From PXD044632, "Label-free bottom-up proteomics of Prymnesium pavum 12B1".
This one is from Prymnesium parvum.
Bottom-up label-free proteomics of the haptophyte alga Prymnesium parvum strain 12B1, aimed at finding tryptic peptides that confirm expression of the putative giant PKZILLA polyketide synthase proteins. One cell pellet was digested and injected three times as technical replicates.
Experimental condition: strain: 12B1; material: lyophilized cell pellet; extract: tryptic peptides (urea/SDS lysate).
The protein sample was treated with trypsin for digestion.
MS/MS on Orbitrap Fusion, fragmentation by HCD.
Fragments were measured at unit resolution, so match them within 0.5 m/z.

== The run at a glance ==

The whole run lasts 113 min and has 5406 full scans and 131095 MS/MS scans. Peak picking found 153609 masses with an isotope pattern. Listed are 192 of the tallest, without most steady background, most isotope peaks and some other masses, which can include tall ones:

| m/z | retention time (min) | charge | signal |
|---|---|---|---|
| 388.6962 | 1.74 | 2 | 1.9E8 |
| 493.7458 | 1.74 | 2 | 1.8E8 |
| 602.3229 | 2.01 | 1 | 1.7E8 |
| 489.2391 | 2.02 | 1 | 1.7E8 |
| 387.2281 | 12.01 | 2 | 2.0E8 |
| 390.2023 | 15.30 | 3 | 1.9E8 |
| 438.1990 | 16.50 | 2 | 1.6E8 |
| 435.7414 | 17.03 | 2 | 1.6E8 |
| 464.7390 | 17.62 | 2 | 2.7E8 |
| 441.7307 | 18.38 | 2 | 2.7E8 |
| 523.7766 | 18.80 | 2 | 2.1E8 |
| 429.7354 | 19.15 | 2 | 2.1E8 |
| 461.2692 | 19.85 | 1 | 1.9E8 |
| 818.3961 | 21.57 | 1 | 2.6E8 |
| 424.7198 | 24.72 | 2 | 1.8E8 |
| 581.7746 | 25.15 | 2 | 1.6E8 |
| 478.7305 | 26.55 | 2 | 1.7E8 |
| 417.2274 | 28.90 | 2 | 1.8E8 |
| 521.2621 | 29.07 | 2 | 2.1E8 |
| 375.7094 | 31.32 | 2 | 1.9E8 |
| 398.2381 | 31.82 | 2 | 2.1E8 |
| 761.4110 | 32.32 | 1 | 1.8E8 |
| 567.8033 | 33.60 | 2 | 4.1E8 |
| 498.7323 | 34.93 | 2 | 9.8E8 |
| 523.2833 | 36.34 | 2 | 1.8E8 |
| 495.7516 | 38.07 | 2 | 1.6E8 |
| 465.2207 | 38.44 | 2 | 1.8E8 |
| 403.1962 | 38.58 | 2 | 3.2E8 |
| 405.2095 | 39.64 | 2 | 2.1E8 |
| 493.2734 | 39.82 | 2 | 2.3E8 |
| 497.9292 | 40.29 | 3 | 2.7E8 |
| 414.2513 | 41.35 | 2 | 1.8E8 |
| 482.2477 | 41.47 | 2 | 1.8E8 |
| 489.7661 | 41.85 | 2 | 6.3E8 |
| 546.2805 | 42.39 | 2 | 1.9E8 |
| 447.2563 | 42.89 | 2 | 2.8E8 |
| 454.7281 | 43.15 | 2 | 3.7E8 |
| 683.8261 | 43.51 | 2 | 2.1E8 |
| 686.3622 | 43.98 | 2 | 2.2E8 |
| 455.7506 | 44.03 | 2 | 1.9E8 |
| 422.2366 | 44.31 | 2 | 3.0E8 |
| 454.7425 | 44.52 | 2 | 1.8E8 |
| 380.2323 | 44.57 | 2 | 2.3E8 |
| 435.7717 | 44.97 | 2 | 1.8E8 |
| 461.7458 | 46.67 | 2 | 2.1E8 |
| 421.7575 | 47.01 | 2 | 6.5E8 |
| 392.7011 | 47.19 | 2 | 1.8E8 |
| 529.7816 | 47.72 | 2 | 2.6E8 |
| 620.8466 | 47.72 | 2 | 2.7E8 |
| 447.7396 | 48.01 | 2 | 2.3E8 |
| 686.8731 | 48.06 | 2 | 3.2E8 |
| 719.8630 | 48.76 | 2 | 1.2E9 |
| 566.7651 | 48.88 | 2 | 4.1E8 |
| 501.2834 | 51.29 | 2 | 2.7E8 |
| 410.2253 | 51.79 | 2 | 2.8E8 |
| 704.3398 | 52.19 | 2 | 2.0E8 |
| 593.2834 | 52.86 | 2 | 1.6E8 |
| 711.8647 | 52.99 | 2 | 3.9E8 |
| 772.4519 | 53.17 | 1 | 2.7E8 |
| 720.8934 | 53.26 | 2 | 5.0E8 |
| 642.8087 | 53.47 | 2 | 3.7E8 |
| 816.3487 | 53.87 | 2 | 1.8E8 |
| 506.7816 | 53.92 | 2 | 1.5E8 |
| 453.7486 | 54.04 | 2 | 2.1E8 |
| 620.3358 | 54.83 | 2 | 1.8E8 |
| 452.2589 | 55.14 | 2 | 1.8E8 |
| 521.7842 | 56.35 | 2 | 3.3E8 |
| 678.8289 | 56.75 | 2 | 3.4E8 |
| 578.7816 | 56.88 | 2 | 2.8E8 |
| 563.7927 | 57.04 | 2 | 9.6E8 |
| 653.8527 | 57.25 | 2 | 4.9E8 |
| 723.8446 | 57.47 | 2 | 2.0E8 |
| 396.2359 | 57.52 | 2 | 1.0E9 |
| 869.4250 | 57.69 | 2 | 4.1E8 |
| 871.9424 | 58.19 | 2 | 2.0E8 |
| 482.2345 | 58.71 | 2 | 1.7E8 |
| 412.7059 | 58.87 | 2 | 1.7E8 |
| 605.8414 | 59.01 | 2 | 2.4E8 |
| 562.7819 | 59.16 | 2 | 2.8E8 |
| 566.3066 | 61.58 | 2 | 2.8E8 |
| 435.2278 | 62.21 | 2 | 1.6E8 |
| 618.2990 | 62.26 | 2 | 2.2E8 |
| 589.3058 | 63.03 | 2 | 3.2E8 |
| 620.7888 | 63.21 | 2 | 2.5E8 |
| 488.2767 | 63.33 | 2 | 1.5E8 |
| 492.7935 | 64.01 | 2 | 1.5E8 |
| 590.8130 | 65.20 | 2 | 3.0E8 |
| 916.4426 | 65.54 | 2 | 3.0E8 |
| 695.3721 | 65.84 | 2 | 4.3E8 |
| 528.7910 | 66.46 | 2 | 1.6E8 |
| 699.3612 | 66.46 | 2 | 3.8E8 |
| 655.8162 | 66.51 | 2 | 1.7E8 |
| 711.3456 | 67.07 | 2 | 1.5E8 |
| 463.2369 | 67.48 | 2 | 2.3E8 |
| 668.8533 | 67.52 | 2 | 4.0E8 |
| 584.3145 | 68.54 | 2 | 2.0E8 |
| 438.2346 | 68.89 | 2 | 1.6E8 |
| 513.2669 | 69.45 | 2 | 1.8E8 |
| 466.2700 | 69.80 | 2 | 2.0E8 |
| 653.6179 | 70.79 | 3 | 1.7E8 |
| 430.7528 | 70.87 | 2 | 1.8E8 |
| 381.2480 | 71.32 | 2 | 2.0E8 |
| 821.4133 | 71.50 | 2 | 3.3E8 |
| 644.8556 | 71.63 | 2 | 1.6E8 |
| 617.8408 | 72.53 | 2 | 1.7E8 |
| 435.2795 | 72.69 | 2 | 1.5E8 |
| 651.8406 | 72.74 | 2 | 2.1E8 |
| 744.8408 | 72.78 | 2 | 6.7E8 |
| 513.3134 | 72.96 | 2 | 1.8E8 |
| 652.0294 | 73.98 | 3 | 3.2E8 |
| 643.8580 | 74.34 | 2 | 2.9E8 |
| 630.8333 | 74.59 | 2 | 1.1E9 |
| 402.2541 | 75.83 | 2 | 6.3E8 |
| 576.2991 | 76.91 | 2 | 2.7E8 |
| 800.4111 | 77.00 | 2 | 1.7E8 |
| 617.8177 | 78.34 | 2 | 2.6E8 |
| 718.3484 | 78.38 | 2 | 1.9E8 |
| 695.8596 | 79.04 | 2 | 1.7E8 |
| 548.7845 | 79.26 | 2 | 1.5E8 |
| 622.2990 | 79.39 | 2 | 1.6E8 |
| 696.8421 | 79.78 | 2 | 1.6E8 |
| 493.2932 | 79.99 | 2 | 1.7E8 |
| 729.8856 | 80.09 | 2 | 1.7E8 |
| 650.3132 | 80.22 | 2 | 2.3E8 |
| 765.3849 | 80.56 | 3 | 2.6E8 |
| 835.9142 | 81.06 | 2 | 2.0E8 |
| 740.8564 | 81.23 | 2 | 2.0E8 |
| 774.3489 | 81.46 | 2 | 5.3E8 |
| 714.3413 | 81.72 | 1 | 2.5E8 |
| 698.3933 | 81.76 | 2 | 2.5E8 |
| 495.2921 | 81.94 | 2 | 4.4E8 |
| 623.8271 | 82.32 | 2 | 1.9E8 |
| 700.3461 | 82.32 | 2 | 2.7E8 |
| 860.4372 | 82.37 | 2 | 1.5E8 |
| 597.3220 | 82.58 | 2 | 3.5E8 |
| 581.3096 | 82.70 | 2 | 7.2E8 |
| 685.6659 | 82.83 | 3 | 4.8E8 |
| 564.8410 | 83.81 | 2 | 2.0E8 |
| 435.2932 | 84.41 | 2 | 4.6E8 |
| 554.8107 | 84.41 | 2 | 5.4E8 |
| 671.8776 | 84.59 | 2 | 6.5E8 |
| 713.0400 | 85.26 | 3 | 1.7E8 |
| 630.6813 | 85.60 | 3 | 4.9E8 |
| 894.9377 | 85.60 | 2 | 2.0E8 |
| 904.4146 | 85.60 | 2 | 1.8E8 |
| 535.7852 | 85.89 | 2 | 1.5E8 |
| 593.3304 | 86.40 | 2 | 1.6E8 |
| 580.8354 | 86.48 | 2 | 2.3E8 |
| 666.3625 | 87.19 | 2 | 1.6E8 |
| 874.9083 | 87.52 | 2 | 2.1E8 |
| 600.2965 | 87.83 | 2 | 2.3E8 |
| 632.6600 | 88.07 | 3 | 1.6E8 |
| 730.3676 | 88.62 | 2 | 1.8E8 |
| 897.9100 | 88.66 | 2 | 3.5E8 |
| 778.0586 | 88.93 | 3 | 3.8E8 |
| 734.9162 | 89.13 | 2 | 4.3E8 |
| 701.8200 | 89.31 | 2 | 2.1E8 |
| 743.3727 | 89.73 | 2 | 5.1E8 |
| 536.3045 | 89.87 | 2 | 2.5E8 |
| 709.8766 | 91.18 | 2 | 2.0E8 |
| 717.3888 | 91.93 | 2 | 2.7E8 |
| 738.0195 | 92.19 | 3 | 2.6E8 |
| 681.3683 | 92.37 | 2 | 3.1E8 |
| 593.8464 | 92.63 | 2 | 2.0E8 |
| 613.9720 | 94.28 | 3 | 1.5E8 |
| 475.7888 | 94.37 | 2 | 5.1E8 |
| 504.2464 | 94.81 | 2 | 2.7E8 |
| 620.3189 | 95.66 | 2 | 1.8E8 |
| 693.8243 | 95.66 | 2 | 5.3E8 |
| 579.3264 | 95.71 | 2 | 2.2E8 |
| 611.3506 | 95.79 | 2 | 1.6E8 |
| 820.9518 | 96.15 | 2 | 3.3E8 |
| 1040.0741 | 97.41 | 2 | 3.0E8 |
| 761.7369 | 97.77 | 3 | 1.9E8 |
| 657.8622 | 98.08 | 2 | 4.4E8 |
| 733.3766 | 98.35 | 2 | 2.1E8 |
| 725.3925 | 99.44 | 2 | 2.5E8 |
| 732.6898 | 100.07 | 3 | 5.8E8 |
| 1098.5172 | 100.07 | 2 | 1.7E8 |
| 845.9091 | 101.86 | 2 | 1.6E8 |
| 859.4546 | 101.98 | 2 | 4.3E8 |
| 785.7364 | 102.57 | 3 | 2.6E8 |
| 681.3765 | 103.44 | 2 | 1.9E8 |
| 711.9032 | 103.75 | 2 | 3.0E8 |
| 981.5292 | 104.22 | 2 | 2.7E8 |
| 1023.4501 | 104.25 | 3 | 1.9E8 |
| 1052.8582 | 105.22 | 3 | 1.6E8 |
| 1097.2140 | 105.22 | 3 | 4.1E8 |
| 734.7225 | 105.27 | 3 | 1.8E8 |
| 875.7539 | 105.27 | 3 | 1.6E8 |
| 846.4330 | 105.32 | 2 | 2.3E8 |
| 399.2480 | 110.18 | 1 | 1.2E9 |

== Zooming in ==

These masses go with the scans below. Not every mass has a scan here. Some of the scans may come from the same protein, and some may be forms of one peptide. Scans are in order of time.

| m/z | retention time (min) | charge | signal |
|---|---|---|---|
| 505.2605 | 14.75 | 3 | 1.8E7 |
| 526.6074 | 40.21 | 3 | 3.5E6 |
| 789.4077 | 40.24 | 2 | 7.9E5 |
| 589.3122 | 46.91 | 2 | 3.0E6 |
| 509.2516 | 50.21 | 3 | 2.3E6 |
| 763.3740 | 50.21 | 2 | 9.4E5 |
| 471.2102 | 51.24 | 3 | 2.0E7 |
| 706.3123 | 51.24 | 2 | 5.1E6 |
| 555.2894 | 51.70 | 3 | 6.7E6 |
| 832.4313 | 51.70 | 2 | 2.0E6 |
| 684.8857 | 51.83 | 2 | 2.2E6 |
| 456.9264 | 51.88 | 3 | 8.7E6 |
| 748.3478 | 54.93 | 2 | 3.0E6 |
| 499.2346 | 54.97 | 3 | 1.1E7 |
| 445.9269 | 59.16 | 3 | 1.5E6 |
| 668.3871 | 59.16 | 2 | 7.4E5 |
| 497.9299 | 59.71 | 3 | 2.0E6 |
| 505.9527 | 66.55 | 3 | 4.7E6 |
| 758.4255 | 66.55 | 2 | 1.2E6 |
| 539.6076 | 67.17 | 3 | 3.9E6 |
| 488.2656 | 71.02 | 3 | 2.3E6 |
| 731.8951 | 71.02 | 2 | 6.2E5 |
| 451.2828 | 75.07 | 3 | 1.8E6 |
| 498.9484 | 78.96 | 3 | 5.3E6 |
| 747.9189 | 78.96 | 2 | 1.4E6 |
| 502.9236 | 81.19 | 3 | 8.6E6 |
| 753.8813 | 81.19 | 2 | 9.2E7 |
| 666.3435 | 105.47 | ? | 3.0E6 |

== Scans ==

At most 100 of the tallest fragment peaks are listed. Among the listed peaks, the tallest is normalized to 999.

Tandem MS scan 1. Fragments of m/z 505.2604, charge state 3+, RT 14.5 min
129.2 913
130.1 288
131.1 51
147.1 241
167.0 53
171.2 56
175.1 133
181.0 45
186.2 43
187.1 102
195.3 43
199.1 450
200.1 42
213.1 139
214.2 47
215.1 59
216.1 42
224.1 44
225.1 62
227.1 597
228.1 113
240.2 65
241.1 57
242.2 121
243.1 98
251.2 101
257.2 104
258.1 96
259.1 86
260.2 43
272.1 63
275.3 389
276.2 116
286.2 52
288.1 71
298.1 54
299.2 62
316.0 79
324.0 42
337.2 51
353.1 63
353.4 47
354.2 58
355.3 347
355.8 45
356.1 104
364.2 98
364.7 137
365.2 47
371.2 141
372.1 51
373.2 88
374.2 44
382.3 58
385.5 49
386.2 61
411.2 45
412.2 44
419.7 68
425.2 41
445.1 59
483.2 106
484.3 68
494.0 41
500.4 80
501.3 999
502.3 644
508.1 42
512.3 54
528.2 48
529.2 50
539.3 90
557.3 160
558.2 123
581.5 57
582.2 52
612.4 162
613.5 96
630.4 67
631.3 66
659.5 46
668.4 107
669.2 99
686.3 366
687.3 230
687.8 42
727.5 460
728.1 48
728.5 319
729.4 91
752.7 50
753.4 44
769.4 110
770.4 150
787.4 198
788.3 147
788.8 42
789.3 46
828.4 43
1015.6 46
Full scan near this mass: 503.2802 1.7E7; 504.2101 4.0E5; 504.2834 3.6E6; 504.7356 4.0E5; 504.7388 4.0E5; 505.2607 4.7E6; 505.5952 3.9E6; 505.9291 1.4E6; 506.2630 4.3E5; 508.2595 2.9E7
Assigned peaks: 147.1 y1 | 275.3 y2 | 501.3 y4 | 630.4 y5 | 727.5 y6 | 364.7 y6++ | 828.4 y7 | 242.2 b2 | 371.2 b3 | 500.4 b4 | 557.3 b5 | 686.3 b6 | 787.4 b7 | 129.2 y1-H2O | 257.2 y2-H2O | 386.2 y3-H2O | 355.3 y6-H2O++ | 539.3 b5-H2O | 668.4 b6-H2O | 769.4 b7-H2O | 770.4 b7-NH3 | 483.2 b4-NH3 or y4-H2O | 372.1 b3 M+1
Best candidate: KLEEGETPEPEKK
Est. probability: 99%

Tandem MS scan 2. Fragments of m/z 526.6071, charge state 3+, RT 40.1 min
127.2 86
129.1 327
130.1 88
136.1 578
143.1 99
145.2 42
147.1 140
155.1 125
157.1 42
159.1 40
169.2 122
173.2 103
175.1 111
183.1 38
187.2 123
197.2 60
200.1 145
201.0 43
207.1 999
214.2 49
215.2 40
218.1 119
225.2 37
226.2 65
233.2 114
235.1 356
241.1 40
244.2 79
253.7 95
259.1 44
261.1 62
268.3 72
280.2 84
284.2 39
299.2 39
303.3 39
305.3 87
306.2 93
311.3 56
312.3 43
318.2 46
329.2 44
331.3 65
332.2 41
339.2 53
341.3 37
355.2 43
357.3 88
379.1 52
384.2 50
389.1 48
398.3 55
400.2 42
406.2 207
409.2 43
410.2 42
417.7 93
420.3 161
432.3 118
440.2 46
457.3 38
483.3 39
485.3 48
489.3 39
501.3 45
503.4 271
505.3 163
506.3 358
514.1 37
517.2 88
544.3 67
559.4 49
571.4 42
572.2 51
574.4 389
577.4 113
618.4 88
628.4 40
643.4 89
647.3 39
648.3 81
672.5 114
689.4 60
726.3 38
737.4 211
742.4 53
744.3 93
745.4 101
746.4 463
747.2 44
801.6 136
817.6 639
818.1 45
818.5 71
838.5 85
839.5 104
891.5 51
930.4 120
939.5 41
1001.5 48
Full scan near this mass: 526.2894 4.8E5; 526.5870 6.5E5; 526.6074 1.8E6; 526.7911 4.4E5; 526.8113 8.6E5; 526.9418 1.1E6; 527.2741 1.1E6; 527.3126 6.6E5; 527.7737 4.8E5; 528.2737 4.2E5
Assigned peaks: 147.1 y1 | 218.1 y2 | 331.3 y3 | 432.3 y4 | 503.4 y5 | 574.4 y6 | 737.4 y7 | 417.7 y8++ | 891.5 y9 | 200.1 b2 | 329.2 b3 | 400.2 b4 | 501.3 b5 | 572.2 b6 | 744.3 b8 | 129.1 y1-H2O | 485.3 y5-H2O | 183.1 b2-NH3 | 483.3 b5-H2O | 136.1 immonium Y
Best candidate: AKEATADGPYAATLAK
Est. probability: 99%

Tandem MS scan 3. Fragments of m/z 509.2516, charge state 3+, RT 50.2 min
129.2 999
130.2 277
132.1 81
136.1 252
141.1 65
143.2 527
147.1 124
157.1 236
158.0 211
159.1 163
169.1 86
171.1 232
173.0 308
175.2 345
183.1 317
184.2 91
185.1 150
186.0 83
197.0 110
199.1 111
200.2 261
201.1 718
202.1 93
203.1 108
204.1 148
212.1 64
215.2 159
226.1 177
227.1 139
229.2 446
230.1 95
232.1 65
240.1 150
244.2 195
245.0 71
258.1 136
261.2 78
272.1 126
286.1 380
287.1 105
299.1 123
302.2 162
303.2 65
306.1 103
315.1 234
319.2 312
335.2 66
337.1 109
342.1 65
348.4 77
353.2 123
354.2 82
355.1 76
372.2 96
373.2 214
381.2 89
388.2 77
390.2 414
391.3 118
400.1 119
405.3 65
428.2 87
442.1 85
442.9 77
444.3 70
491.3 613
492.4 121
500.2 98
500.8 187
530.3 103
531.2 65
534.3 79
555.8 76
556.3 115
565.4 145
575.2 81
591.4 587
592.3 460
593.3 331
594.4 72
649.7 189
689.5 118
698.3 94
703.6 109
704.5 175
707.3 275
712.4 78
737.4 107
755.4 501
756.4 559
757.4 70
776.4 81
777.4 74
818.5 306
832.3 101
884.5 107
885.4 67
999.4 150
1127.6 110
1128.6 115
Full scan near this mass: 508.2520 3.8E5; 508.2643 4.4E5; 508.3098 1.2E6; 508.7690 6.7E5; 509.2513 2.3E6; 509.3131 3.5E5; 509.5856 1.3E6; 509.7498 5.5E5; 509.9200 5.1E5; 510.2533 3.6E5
Assigned peaks: 175.2 y1 | 232.1 y2 | 319.2 y3 | 390.2 y4 | 491.3 y5 | 592.3 y6 | 755.4 y7 | 1127.6 y10 | 229.2 b2 | 286.1 b3 | 157.1 y1-H2O | 372.2 y4-H2O | 381.2 b4-H2O | 201.1 a2 | 258.1 a3 | 136.1 immonium Y | 391.3 y4 M+1 | 492.4 y5 M+1
Best candidate: LDGIEDKYTTASGR
Est. probability: 99%

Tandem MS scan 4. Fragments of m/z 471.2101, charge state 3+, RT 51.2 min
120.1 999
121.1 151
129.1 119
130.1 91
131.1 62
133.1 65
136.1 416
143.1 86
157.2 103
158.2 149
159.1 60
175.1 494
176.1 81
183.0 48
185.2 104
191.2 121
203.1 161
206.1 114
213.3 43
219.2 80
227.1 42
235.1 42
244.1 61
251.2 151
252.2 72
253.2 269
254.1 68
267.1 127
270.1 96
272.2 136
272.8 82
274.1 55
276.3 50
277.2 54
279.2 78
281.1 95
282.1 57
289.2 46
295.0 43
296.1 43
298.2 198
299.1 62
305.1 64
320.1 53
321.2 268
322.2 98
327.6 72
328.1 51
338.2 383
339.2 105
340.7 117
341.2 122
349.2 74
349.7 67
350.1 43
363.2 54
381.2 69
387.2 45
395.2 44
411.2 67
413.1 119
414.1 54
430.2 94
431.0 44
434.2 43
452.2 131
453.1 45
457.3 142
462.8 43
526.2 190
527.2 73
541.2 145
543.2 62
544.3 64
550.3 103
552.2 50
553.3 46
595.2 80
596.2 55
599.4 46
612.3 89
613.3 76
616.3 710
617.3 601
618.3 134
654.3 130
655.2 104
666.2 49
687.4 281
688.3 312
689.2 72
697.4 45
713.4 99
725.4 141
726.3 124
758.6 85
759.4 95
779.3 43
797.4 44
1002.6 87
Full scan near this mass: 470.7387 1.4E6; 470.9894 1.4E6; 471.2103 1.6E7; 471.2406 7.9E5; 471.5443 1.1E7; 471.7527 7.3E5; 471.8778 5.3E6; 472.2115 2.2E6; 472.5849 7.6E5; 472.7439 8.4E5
Assigned peaks: 175.1 y1 | 338.2 y2 | 616.3 y4 | 687.4 y5 | 274.1 b2 | 411.2 b3 | 206.1 b3++ | 526.2 b4 | 654.3 b5 | 725.4 b6 | 363.2 b6++ | 157.2 y1-H2O | 158.2 y1-NH3 | 321.2 y2-NH3 | 452.2 y3-NH3 | 120.1 immonium F | 136.1 immonium Y | 453.1 y3-NH3 M+1 | 527.2 b4 M+1
Best candidate: LC[+57.0215]HDQAAFMYR
Est. probability: 99%

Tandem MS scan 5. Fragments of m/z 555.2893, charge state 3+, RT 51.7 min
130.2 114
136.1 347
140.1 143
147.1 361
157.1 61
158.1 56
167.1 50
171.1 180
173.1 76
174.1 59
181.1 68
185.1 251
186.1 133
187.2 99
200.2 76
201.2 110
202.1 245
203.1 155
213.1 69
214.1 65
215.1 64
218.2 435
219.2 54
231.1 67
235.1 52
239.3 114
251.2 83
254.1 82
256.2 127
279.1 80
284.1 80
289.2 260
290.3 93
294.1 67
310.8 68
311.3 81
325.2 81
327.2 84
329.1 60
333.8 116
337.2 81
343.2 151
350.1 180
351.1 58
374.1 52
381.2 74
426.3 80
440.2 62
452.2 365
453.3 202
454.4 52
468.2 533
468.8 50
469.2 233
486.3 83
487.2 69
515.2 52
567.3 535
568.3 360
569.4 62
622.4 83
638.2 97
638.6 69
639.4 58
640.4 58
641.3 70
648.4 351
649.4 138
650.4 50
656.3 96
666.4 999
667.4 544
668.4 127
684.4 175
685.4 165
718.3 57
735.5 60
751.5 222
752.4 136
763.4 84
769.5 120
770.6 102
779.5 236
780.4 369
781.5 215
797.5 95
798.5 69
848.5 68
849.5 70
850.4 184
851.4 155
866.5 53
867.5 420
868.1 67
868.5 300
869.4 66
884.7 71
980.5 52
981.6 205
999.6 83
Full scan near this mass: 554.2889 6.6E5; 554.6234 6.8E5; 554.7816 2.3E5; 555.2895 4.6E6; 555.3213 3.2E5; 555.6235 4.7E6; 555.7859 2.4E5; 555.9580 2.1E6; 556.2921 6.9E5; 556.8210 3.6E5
Assigned peaks: 147.1 y1 | 218.2 y2 | 289.2 y3 | 452.2 y4 | 567.3 y5 | 284.1 y5++ | 666.4 y6 | 780.4 y7 | 867.5 y8 | 231.1 b2 | 486.3 b4 | 684.4 b6 | 797.5 b7 | 884.7 b8 | 200.2 y2-H2O | 201.2 y2-NH3 | 648.4 y6-H2O | 763.4 y7-NH3 | 849.5 y8-H2O | 850.4 y8-NH3 | 213.1 b2-H2O | 468.2 b4-H2O | 779.5 b7-H2O | 866.5 b8-H2O | 333.8 y6++ or b6-H2O++ | 136.1 immonium Y | 667.4 y6 M+1 | 781.5 y7 M+1
Best candidate: ETVRPTISNVDYAAK
Est. probability: 99%

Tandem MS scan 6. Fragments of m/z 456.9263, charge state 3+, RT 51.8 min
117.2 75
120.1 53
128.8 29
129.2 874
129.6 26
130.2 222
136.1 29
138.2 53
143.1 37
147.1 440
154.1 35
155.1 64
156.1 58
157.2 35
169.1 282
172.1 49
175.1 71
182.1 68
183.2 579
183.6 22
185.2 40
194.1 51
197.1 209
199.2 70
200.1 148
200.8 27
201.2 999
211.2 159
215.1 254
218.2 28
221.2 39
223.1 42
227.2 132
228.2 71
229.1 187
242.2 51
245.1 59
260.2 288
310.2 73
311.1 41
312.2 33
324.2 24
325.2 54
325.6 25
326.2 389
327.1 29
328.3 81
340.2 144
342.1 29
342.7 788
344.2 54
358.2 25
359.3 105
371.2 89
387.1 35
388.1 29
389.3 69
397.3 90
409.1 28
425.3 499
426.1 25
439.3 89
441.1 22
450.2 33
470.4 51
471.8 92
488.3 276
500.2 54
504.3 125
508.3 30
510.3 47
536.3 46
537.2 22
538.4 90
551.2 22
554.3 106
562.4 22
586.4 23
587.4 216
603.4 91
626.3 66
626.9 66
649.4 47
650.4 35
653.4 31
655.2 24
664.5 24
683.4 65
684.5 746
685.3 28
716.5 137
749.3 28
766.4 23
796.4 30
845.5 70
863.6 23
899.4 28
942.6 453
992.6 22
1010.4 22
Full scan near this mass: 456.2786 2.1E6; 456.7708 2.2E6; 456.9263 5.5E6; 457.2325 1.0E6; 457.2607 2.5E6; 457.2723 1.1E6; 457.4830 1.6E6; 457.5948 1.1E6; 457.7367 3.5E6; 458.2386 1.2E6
Assigned peaks: 147.1 y1 | 260.2 y2 | 389.3 y3 | 504.3 y4 | 603.4 y5 | 716.5 y6 | 845.5 y7 | 942.6 y8 | 471.8 y8++ | 653.4 b6 | 766.4 b7 | 129.2 y1-H2O | 242.2 y2-H2O | 371.2 y3-H2O | 211.2 b2-NH3 | 200.1 a2
Best candidate: VQAKPELVDEIK
Est. probability: 99%

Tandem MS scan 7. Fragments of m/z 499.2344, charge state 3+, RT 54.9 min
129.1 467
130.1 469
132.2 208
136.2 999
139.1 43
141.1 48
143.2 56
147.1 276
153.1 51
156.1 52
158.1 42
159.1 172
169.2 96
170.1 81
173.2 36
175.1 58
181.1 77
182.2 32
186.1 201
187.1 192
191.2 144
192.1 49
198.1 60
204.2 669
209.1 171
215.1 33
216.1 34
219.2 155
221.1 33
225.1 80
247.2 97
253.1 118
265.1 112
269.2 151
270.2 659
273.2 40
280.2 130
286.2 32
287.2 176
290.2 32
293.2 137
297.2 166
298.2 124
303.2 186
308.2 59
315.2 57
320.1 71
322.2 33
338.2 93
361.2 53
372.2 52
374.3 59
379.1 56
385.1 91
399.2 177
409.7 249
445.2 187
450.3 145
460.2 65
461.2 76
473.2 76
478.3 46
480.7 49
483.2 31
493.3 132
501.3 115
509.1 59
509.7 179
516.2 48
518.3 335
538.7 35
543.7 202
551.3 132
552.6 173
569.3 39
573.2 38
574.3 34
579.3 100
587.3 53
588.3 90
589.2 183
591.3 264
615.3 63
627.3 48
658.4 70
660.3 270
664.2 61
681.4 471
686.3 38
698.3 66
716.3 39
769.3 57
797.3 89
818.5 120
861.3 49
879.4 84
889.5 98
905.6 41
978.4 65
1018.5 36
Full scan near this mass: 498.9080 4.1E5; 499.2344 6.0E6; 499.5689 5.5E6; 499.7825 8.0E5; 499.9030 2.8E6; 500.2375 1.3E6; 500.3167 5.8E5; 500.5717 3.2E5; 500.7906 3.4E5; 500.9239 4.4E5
Assigned peaks: 147.1 y1 | 204.2 y2 | 303.2 y3 | 374.3 y4 | 681.4 y7 | 818.5 y8 | 409.7 y8++ | 889.5 y9 | 445.2 y9++ | 1018.5 y10 | 591.3 y11++ | 315.2 b2 | 478.3 b3 | 978.4 b7 | 129.1 y1-H2O | 130.1 y1-NH3 | 186.1 y2-H2O | 286.2 y3-NH3 | 460.2 b3-H2O | 589.2 b4-H2O | 660.3 b5-H2O | 797.3 b6-H2O | 399.2 b6-H2O++ | 588.3 b10-H2O++ | 287.2 a2 | 450.3 a3 | 579.3 a4 | 297.2 b2-H2O or y9+++ | 518.3 y6 or b8++ | 493.3 p-H2O+++ | 136.2 immonium Y | 159.1 immonium W
Best candidate: QWYEAHYGSAVGK
Est. probability: 99%

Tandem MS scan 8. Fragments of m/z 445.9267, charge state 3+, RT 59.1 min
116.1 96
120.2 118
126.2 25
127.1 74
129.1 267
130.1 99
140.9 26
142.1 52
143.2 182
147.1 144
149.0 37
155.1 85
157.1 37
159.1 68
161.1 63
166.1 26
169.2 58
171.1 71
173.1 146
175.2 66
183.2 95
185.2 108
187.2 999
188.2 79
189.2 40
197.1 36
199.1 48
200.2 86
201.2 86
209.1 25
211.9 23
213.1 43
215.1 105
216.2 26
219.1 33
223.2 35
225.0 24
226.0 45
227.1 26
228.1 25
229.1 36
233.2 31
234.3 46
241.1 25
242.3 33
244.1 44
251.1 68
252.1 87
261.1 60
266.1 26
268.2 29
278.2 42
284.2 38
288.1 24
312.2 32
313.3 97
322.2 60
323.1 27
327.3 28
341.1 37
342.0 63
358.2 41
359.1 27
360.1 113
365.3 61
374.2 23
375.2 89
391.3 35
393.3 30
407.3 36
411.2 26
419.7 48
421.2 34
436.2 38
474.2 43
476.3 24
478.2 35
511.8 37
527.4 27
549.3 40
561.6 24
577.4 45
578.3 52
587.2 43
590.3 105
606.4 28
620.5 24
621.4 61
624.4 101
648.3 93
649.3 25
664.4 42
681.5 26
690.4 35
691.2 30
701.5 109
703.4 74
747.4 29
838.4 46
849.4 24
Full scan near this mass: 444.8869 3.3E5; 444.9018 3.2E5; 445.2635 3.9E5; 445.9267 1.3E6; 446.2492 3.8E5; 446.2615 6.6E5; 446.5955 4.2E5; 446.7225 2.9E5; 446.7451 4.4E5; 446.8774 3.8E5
Assigned peaks: 147.1 y1 | 261.1 y2 | 375.2 y3 | 474.2 y4 | 701.5 y6 | 838.4 y7 | 215.1 b2 | 129.1 y1-H2O | 187.2 a2
Best candidate: TIVALHNLVNNK
Est. probability: 99%

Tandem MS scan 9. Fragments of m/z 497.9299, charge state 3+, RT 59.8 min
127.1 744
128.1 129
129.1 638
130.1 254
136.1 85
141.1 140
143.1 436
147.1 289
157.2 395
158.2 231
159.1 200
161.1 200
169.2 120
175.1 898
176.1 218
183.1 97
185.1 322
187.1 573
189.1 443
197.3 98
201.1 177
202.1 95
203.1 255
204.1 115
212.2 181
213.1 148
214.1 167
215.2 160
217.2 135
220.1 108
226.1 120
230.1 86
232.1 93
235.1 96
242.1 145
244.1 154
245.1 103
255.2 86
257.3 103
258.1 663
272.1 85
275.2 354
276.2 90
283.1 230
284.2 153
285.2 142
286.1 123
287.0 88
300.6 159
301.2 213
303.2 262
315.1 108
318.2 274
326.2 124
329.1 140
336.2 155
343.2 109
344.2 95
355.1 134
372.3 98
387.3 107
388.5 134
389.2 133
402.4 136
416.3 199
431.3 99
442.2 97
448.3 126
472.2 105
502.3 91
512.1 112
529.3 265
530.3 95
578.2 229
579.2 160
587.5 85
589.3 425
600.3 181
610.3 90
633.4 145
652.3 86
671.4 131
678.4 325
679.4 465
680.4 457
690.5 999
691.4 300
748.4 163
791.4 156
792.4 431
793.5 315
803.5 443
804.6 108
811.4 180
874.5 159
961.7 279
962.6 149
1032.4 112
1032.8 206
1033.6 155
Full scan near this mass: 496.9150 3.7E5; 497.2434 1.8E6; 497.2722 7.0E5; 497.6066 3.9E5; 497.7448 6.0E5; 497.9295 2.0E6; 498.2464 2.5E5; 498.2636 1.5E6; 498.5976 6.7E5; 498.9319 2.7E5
Assigned peaks: none
Best candidate: unidentified

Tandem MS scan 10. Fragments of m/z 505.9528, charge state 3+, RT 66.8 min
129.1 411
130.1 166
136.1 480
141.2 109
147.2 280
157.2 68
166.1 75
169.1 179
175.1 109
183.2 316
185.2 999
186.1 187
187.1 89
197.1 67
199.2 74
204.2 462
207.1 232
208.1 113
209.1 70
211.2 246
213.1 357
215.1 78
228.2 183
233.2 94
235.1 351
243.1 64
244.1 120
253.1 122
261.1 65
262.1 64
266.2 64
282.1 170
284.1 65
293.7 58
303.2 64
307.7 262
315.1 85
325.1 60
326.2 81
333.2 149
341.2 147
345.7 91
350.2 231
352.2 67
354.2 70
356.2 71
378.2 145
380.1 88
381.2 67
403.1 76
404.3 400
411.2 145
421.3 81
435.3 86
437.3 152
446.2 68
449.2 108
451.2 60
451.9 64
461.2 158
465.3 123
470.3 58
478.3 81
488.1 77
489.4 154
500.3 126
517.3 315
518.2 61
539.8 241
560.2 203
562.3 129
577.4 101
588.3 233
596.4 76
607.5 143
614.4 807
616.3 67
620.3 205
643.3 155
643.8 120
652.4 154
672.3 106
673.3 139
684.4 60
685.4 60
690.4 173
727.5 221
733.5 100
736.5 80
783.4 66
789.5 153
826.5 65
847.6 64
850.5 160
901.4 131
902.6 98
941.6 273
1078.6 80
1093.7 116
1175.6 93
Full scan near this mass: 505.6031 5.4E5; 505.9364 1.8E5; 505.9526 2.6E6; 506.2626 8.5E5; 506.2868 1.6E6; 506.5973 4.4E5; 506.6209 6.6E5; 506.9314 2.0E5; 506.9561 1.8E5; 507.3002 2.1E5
Assigned peaks: 147.2 y1 | 204.2 y2 | 333.2 y3 | 404.3 y4 | 517.3 y5 | 614.4 y6 | 307.7 y6++ | 727.5 y7 | 826.5 y8 | 941.6 y9 | 1078.6 y10 | 539.8 y10++ | 588.3 y11++ | 652.4 y12++ | 213.1 b2 | 341.2 b3 | 690.4 b6 | 345.7 b6++ | 789.5 b7 | 451.9 b8++ | 685.4 b13++ | 129.1 y1-H2O | 596.4 y6-H2O | 673.3 b6-NH3 | 185.2 a2 | 518.2 y5 M+1
Best candidate: IVQPHDVLPIAEGK
Est. probability: 99%

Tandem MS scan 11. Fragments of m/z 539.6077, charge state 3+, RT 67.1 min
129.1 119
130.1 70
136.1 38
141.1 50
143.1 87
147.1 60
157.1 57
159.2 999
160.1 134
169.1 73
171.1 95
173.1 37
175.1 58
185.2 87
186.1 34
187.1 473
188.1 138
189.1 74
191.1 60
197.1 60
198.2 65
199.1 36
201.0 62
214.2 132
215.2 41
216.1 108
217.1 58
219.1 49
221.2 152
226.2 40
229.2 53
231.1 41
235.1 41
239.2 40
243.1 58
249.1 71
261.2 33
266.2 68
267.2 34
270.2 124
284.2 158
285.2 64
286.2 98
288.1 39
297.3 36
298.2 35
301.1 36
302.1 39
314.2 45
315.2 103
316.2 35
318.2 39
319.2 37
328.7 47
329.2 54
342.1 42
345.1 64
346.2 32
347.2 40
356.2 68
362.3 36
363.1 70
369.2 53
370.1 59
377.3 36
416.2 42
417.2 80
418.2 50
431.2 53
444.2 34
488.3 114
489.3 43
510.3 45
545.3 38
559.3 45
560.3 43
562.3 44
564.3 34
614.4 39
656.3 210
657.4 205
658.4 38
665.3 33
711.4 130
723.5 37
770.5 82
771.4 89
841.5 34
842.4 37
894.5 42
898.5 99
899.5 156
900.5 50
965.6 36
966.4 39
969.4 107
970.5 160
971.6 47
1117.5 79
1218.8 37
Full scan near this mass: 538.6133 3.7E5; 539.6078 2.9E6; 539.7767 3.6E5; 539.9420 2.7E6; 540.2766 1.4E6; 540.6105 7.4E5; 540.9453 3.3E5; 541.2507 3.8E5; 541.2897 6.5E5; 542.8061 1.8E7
Assigned peaks: 147.1 y1 | 284.2 y2 | 431.2 y3 | 216.1 y3++ | 488.3 y4 | 559.3 y5 | 656.3 y6 | 770.5 y7 | 841.5 y8 | 898.5 y9 | 969.4 y10 | 187.1 b2 | 286.2 b3 | 129.1 y1-H2O | 266.2 y2-H2O | 169.1 b2-H2O | 159.2 a2 | 489.3 y4 M+1
Best candidate: SVVNTFAGANPAGFHK
Est. probability: 99%

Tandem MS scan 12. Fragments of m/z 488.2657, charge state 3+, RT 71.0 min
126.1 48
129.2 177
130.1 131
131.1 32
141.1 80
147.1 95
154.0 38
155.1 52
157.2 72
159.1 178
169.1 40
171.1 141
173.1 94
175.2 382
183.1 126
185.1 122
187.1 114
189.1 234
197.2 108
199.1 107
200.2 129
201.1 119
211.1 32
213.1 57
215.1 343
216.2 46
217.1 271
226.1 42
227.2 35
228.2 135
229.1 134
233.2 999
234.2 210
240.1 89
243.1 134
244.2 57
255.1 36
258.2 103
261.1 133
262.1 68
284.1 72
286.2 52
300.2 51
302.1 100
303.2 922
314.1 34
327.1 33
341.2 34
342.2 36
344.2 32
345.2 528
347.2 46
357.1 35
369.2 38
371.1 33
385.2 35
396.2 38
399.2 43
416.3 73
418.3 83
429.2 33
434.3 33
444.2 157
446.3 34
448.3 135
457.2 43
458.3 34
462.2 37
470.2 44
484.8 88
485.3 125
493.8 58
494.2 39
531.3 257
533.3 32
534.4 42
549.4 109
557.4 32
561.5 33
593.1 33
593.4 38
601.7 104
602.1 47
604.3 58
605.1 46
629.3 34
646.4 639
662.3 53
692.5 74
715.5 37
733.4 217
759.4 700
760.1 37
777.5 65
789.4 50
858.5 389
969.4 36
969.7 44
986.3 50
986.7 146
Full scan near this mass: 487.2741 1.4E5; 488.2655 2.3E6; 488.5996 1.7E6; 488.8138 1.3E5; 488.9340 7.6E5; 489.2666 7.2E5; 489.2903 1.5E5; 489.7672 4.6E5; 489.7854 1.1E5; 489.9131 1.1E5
Assigned peaks: 175.2 y1 | 303.2 y2 | 418.3 y3 | 531.3 y4 | 646.4 y5 | 759.4 y6 | 858.5 y7 | 986.7 y8 | 493.8 y8++ | 601.7 y10++ | 261.1 b2 | 286.2 y2-NH3 | 629.3 y5-NH3 | 484.8 y8-H2O++ | 549.4 y9-H2O++ | 243.1 b2-H2O | 233.2 a2
Best candidate: FISEQVIDIDKR
Est. probability: 99%

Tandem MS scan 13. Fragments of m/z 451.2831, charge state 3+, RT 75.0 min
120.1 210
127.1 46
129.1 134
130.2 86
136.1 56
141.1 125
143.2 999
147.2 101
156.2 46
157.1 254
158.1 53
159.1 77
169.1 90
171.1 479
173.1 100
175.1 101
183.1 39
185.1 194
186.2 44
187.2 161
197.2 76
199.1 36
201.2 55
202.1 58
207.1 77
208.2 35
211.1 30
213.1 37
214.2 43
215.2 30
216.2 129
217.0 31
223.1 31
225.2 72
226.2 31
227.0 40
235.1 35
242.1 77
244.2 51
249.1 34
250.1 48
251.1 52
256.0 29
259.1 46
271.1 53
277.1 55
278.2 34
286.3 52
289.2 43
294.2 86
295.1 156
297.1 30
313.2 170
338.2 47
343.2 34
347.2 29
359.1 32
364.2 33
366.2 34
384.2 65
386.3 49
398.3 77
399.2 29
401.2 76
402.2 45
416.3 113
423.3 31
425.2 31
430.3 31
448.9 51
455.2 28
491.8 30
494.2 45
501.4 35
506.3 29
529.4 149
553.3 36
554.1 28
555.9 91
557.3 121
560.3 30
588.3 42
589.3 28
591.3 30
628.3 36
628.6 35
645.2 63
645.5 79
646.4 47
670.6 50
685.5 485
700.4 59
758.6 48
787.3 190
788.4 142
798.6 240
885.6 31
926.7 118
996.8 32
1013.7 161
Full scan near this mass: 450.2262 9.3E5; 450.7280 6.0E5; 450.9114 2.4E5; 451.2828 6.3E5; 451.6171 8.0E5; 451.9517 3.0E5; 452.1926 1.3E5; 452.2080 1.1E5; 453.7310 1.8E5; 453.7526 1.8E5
Assigned peaks: 147.2 y1 | 173.1 y3++ | 529.4 y5 | 685.5 y6 | 798.6 y7 | 185.1 b2 | 129.1 y1-H2O
Best candidate: ALLAAGGLRPSVVK
Est. probability: 50%

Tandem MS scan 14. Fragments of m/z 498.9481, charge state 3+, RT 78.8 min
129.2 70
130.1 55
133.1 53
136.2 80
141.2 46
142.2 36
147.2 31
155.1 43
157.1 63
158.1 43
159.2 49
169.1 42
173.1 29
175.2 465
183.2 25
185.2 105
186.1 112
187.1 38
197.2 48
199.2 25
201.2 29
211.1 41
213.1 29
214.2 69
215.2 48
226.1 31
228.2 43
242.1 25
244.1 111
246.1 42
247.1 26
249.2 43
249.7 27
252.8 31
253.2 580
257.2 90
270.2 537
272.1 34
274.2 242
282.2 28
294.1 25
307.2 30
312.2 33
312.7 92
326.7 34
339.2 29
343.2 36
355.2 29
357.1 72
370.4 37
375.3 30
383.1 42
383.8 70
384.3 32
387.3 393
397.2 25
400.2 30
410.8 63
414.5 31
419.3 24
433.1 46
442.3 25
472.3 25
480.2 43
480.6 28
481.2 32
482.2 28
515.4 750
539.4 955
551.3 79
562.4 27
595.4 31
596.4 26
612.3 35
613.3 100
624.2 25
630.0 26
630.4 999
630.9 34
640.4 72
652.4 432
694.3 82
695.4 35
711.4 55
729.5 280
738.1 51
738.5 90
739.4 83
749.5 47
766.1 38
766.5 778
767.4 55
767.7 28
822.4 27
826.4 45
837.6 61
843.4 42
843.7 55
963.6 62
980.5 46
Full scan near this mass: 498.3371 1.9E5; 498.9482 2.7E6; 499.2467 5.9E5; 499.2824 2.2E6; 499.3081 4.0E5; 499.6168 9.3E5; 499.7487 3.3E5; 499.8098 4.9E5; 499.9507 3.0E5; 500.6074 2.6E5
Assigned peaks: 175.2 y1 | 274.2 y2 | 387.3 y3 | 515.4 y4 | 630.4 y5 | 729.5 y6 | 270.2 b2 | 539.4 b5 | 652.4 b6 | 766.5 b7 | 980.5 b9 | 257.2 y2-NH3 | 253.2 b2-NH3 | 613.3 y11++ or y5-NH3 | 767.4 b7 M+1
Best candidate: IRPGDLNVDQLVR
Est. probability: 99%

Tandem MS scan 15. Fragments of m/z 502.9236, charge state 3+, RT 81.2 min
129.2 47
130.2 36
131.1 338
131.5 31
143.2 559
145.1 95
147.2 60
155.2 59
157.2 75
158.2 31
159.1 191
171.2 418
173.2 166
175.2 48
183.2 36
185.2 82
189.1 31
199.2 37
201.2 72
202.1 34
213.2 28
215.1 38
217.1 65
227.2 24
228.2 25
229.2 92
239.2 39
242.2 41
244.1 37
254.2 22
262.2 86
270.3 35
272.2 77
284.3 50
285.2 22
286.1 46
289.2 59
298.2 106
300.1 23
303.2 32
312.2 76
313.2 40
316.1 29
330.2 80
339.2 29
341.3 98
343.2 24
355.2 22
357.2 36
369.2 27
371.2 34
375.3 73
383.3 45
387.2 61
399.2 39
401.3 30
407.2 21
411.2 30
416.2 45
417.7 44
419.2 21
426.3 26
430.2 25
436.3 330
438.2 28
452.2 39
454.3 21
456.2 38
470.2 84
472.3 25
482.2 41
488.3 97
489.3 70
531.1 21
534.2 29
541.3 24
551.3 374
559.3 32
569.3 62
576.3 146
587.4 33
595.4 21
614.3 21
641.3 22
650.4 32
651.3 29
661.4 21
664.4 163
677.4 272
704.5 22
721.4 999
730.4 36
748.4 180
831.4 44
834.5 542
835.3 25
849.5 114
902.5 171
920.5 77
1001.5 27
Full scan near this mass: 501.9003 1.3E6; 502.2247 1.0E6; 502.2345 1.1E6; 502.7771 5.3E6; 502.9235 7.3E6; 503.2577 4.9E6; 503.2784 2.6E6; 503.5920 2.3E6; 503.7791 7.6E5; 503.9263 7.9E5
Assigned peaks: 147.2 y1 | 262.2 y2 | 576.3 y5 | 677.4 y6 | 748.4 y7 | 849.5 y8 | 920.5 y9 | 159.1 b2 | 272.2 b3 | 387.2 b4 | 488.3 b5 | 587.4 b6 | 129.2 y1-H2O | 902.5 y9-H2O | 254.2 b3-H2O | 369.2 b4-H2O | 470.2 b5-H2O | 131.1 a2
Best candidate: SALDTVATATSNLDK
Est. probability: 99%

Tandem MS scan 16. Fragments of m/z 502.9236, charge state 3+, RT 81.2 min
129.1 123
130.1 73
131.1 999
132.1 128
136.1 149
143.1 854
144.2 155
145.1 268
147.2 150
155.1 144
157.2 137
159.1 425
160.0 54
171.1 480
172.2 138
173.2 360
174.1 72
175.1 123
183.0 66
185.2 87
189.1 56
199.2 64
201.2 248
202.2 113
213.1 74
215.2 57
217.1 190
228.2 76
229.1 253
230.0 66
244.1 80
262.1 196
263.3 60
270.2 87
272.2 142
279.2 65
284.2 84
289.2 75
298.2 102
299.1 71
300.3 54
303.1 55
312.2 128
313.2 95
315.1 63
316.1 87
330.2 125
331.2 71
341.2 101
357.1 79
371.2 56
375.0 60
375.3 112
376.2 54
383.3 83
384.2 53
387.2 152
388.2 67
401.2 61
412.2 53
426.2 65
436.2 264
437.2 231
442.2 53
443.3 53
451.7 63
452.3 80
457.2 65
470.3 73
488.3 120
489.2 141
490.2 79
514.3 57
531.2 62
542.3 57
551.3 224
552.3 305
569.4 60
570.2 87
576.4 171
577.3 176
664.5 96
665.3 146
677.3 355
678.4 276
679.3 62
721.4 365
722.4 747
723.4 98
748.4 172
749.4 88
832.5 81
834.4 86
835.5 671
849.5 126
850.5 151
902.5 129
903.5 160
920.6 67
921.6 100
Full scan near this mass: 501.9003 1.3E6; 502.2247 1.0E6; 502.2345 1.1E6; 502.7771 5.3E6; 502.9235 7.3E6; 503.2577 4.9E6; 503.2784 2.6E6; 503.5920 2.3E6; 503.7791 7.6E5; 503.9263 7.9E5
Same precursor as scan 15 and at about the same time. Shared peaks include that scan's b5, y1, y2, y5, y6, y7, y8 and y9.
Assigned peaks: 147.2 y1 | 262.1 y2 | 375.3 y3 | 489.2 y4 | 576.4 y5 | 677.3 y6 | 748.4 y7 | 849.5 y8 | 920.6 y9 | 159.1 b2 | 272.2 b3 | 387.2 b4 | 488.3 b5 | 129.1 y1-H2O | 371.2 b8-H2O++ | 131.1 a2 | 244.1 y2-H2O or a3 | 749.4 y7 M+1
Best candidate: SALDTVATATSNLDK
Est. probability: 99%

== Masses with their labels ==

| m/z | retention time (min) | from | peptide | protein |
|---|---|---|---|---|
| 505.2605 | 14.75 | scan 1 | KLEEGETPEPEKK | 40S ribosomal protein S8 (A0AB34JWR5) |
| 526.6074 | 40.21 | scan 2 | AKEATADGPYAATLAK | 60S ribosomal protein L13a (A0AB34J6X0) |
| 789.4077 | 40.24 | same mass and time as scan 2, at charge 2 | AKEATADGPYAATLAK | 60S ribosomal protein L13a (A0AB34J6X0) |
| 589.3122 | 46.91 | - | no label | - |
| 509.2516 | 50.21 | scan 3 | LDGIEDKYTTASGR | Aminopeptidase N (A0AB34K2L6) |
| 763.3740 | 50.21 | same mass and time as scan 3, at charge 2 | LDGIEDKYTTASGR | Aminopeptidase N (A0AB34K2L6) |
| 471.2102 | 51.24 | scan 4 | LC[+57.0215]HDQAAFMYR | ShKT domain-containing protein (A0AB34JDI6) |
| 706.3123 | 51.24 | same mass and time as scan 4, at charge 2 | LC[+57.0215]HDQAAFMYR | ShKT domain-containing protein (A0AB34JDI6) |
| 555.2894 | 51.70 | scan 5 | ETVRPTISNVDYAAK | Uncharacterized protein (A0AB34K6T9) |
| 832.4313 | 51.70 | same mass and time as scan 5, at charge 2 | ETVRPTISNVDYAAK | Uncharacterized protein (A0AB34K6T9) |
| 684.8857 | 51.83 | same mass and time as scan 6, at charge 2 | VQAKPELVDEIK | WIBG Mago-binding domain-containing protein (A0AB34IFY5) |
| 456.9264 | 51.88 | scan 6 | VQAKPELVDEIK | WIBG Mago-binding domain-containing protein (A0AB34IFY5) |
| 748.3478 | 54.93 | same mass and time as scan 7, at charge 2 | QWYEAHYGSAVGK | 40S ribosomal protein S8 (A0AB34JWR5) |
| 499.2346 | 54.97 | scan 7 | QWYEAHYGSAVGK | 40S ribosomal protein S8 (A0AB34JWR5) |
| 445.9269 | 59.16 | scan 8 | TIVALHNLVNNK | MPN domain-containing protein (A0AB34JZB1) |
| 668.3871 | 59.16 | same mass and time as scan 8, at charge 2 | TIVALHNLVNNK | MPN domain-containing protein (A0AB34JZB1) |
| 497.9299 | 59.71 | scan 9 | no label | - |
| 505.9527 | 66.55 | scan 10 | IVQPHDVLPIAEGK | TIR domain-containing protein (A0AB34IFM4) |
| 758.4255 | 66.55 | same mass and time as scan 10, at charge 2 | IVQPHDVLPIAEGK | TIR domain-containing protein (A0AB34IFM4) |
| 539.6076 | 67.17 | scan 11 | SVVNTFAGANPAGFHK | Aminopeptidase N (A0AB34K2L6) |
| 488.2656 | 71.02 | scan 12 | FISEQVIDIDKR | Aminopeptidase N (A0AB34K2L6) |
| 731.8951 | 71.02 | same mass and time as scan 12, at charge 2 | FISEQVIDIDKR | Aminopeptidase N (A0AB34K2L6) |
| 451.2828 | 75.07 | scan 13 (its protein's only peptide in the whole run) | ALLAAGGLRPSVVK (uncertain) | Fe2OG dioxygenase domain-containing protein (A0AB34K1J8), if the peptide is right (rests on one peptide) |
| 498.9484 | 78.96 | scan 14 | IRPGDLNVDQLVR | MPN domain-containing protein (A0AB34JZB1) |
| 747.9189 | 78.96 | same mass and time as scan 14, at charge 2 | IRPGDLNVDQLVR | MPN domain-containing protein (A0AB34JZB1) |
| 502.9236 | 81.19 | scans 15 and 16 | SALDTVATATSNLDK | Uncharacterized protein (A0AB34JY14) |
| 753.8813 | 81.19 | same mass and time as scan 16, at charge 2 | SALDTVATATSNLDK | Uncharacterized protein (A0AB34JY14) |
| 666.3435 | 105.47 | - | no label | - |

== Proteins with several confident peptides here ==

- Scans 1 and 7: 2 peptides of 40S ribosomal protein S8 (AB1Y20_020373, A0AB34JWR5). These scans cover residues 111-123 and 127-139 of its 206 residues.
- Scans 3, 11 and 12: 3 peptides of Aminopeptidase N (AB1Y20_008908, A0AB34K2L6). These scans cover residues 233-246, 822-837 and 845-856 of its 908 residues.
- Scans 8 and 14: 2 peptides of MPN domain-containing protein (AB1Y20_014962, A0AB34JZB1). These scans cover residues 139-151 and 305-316 of its 357 residues.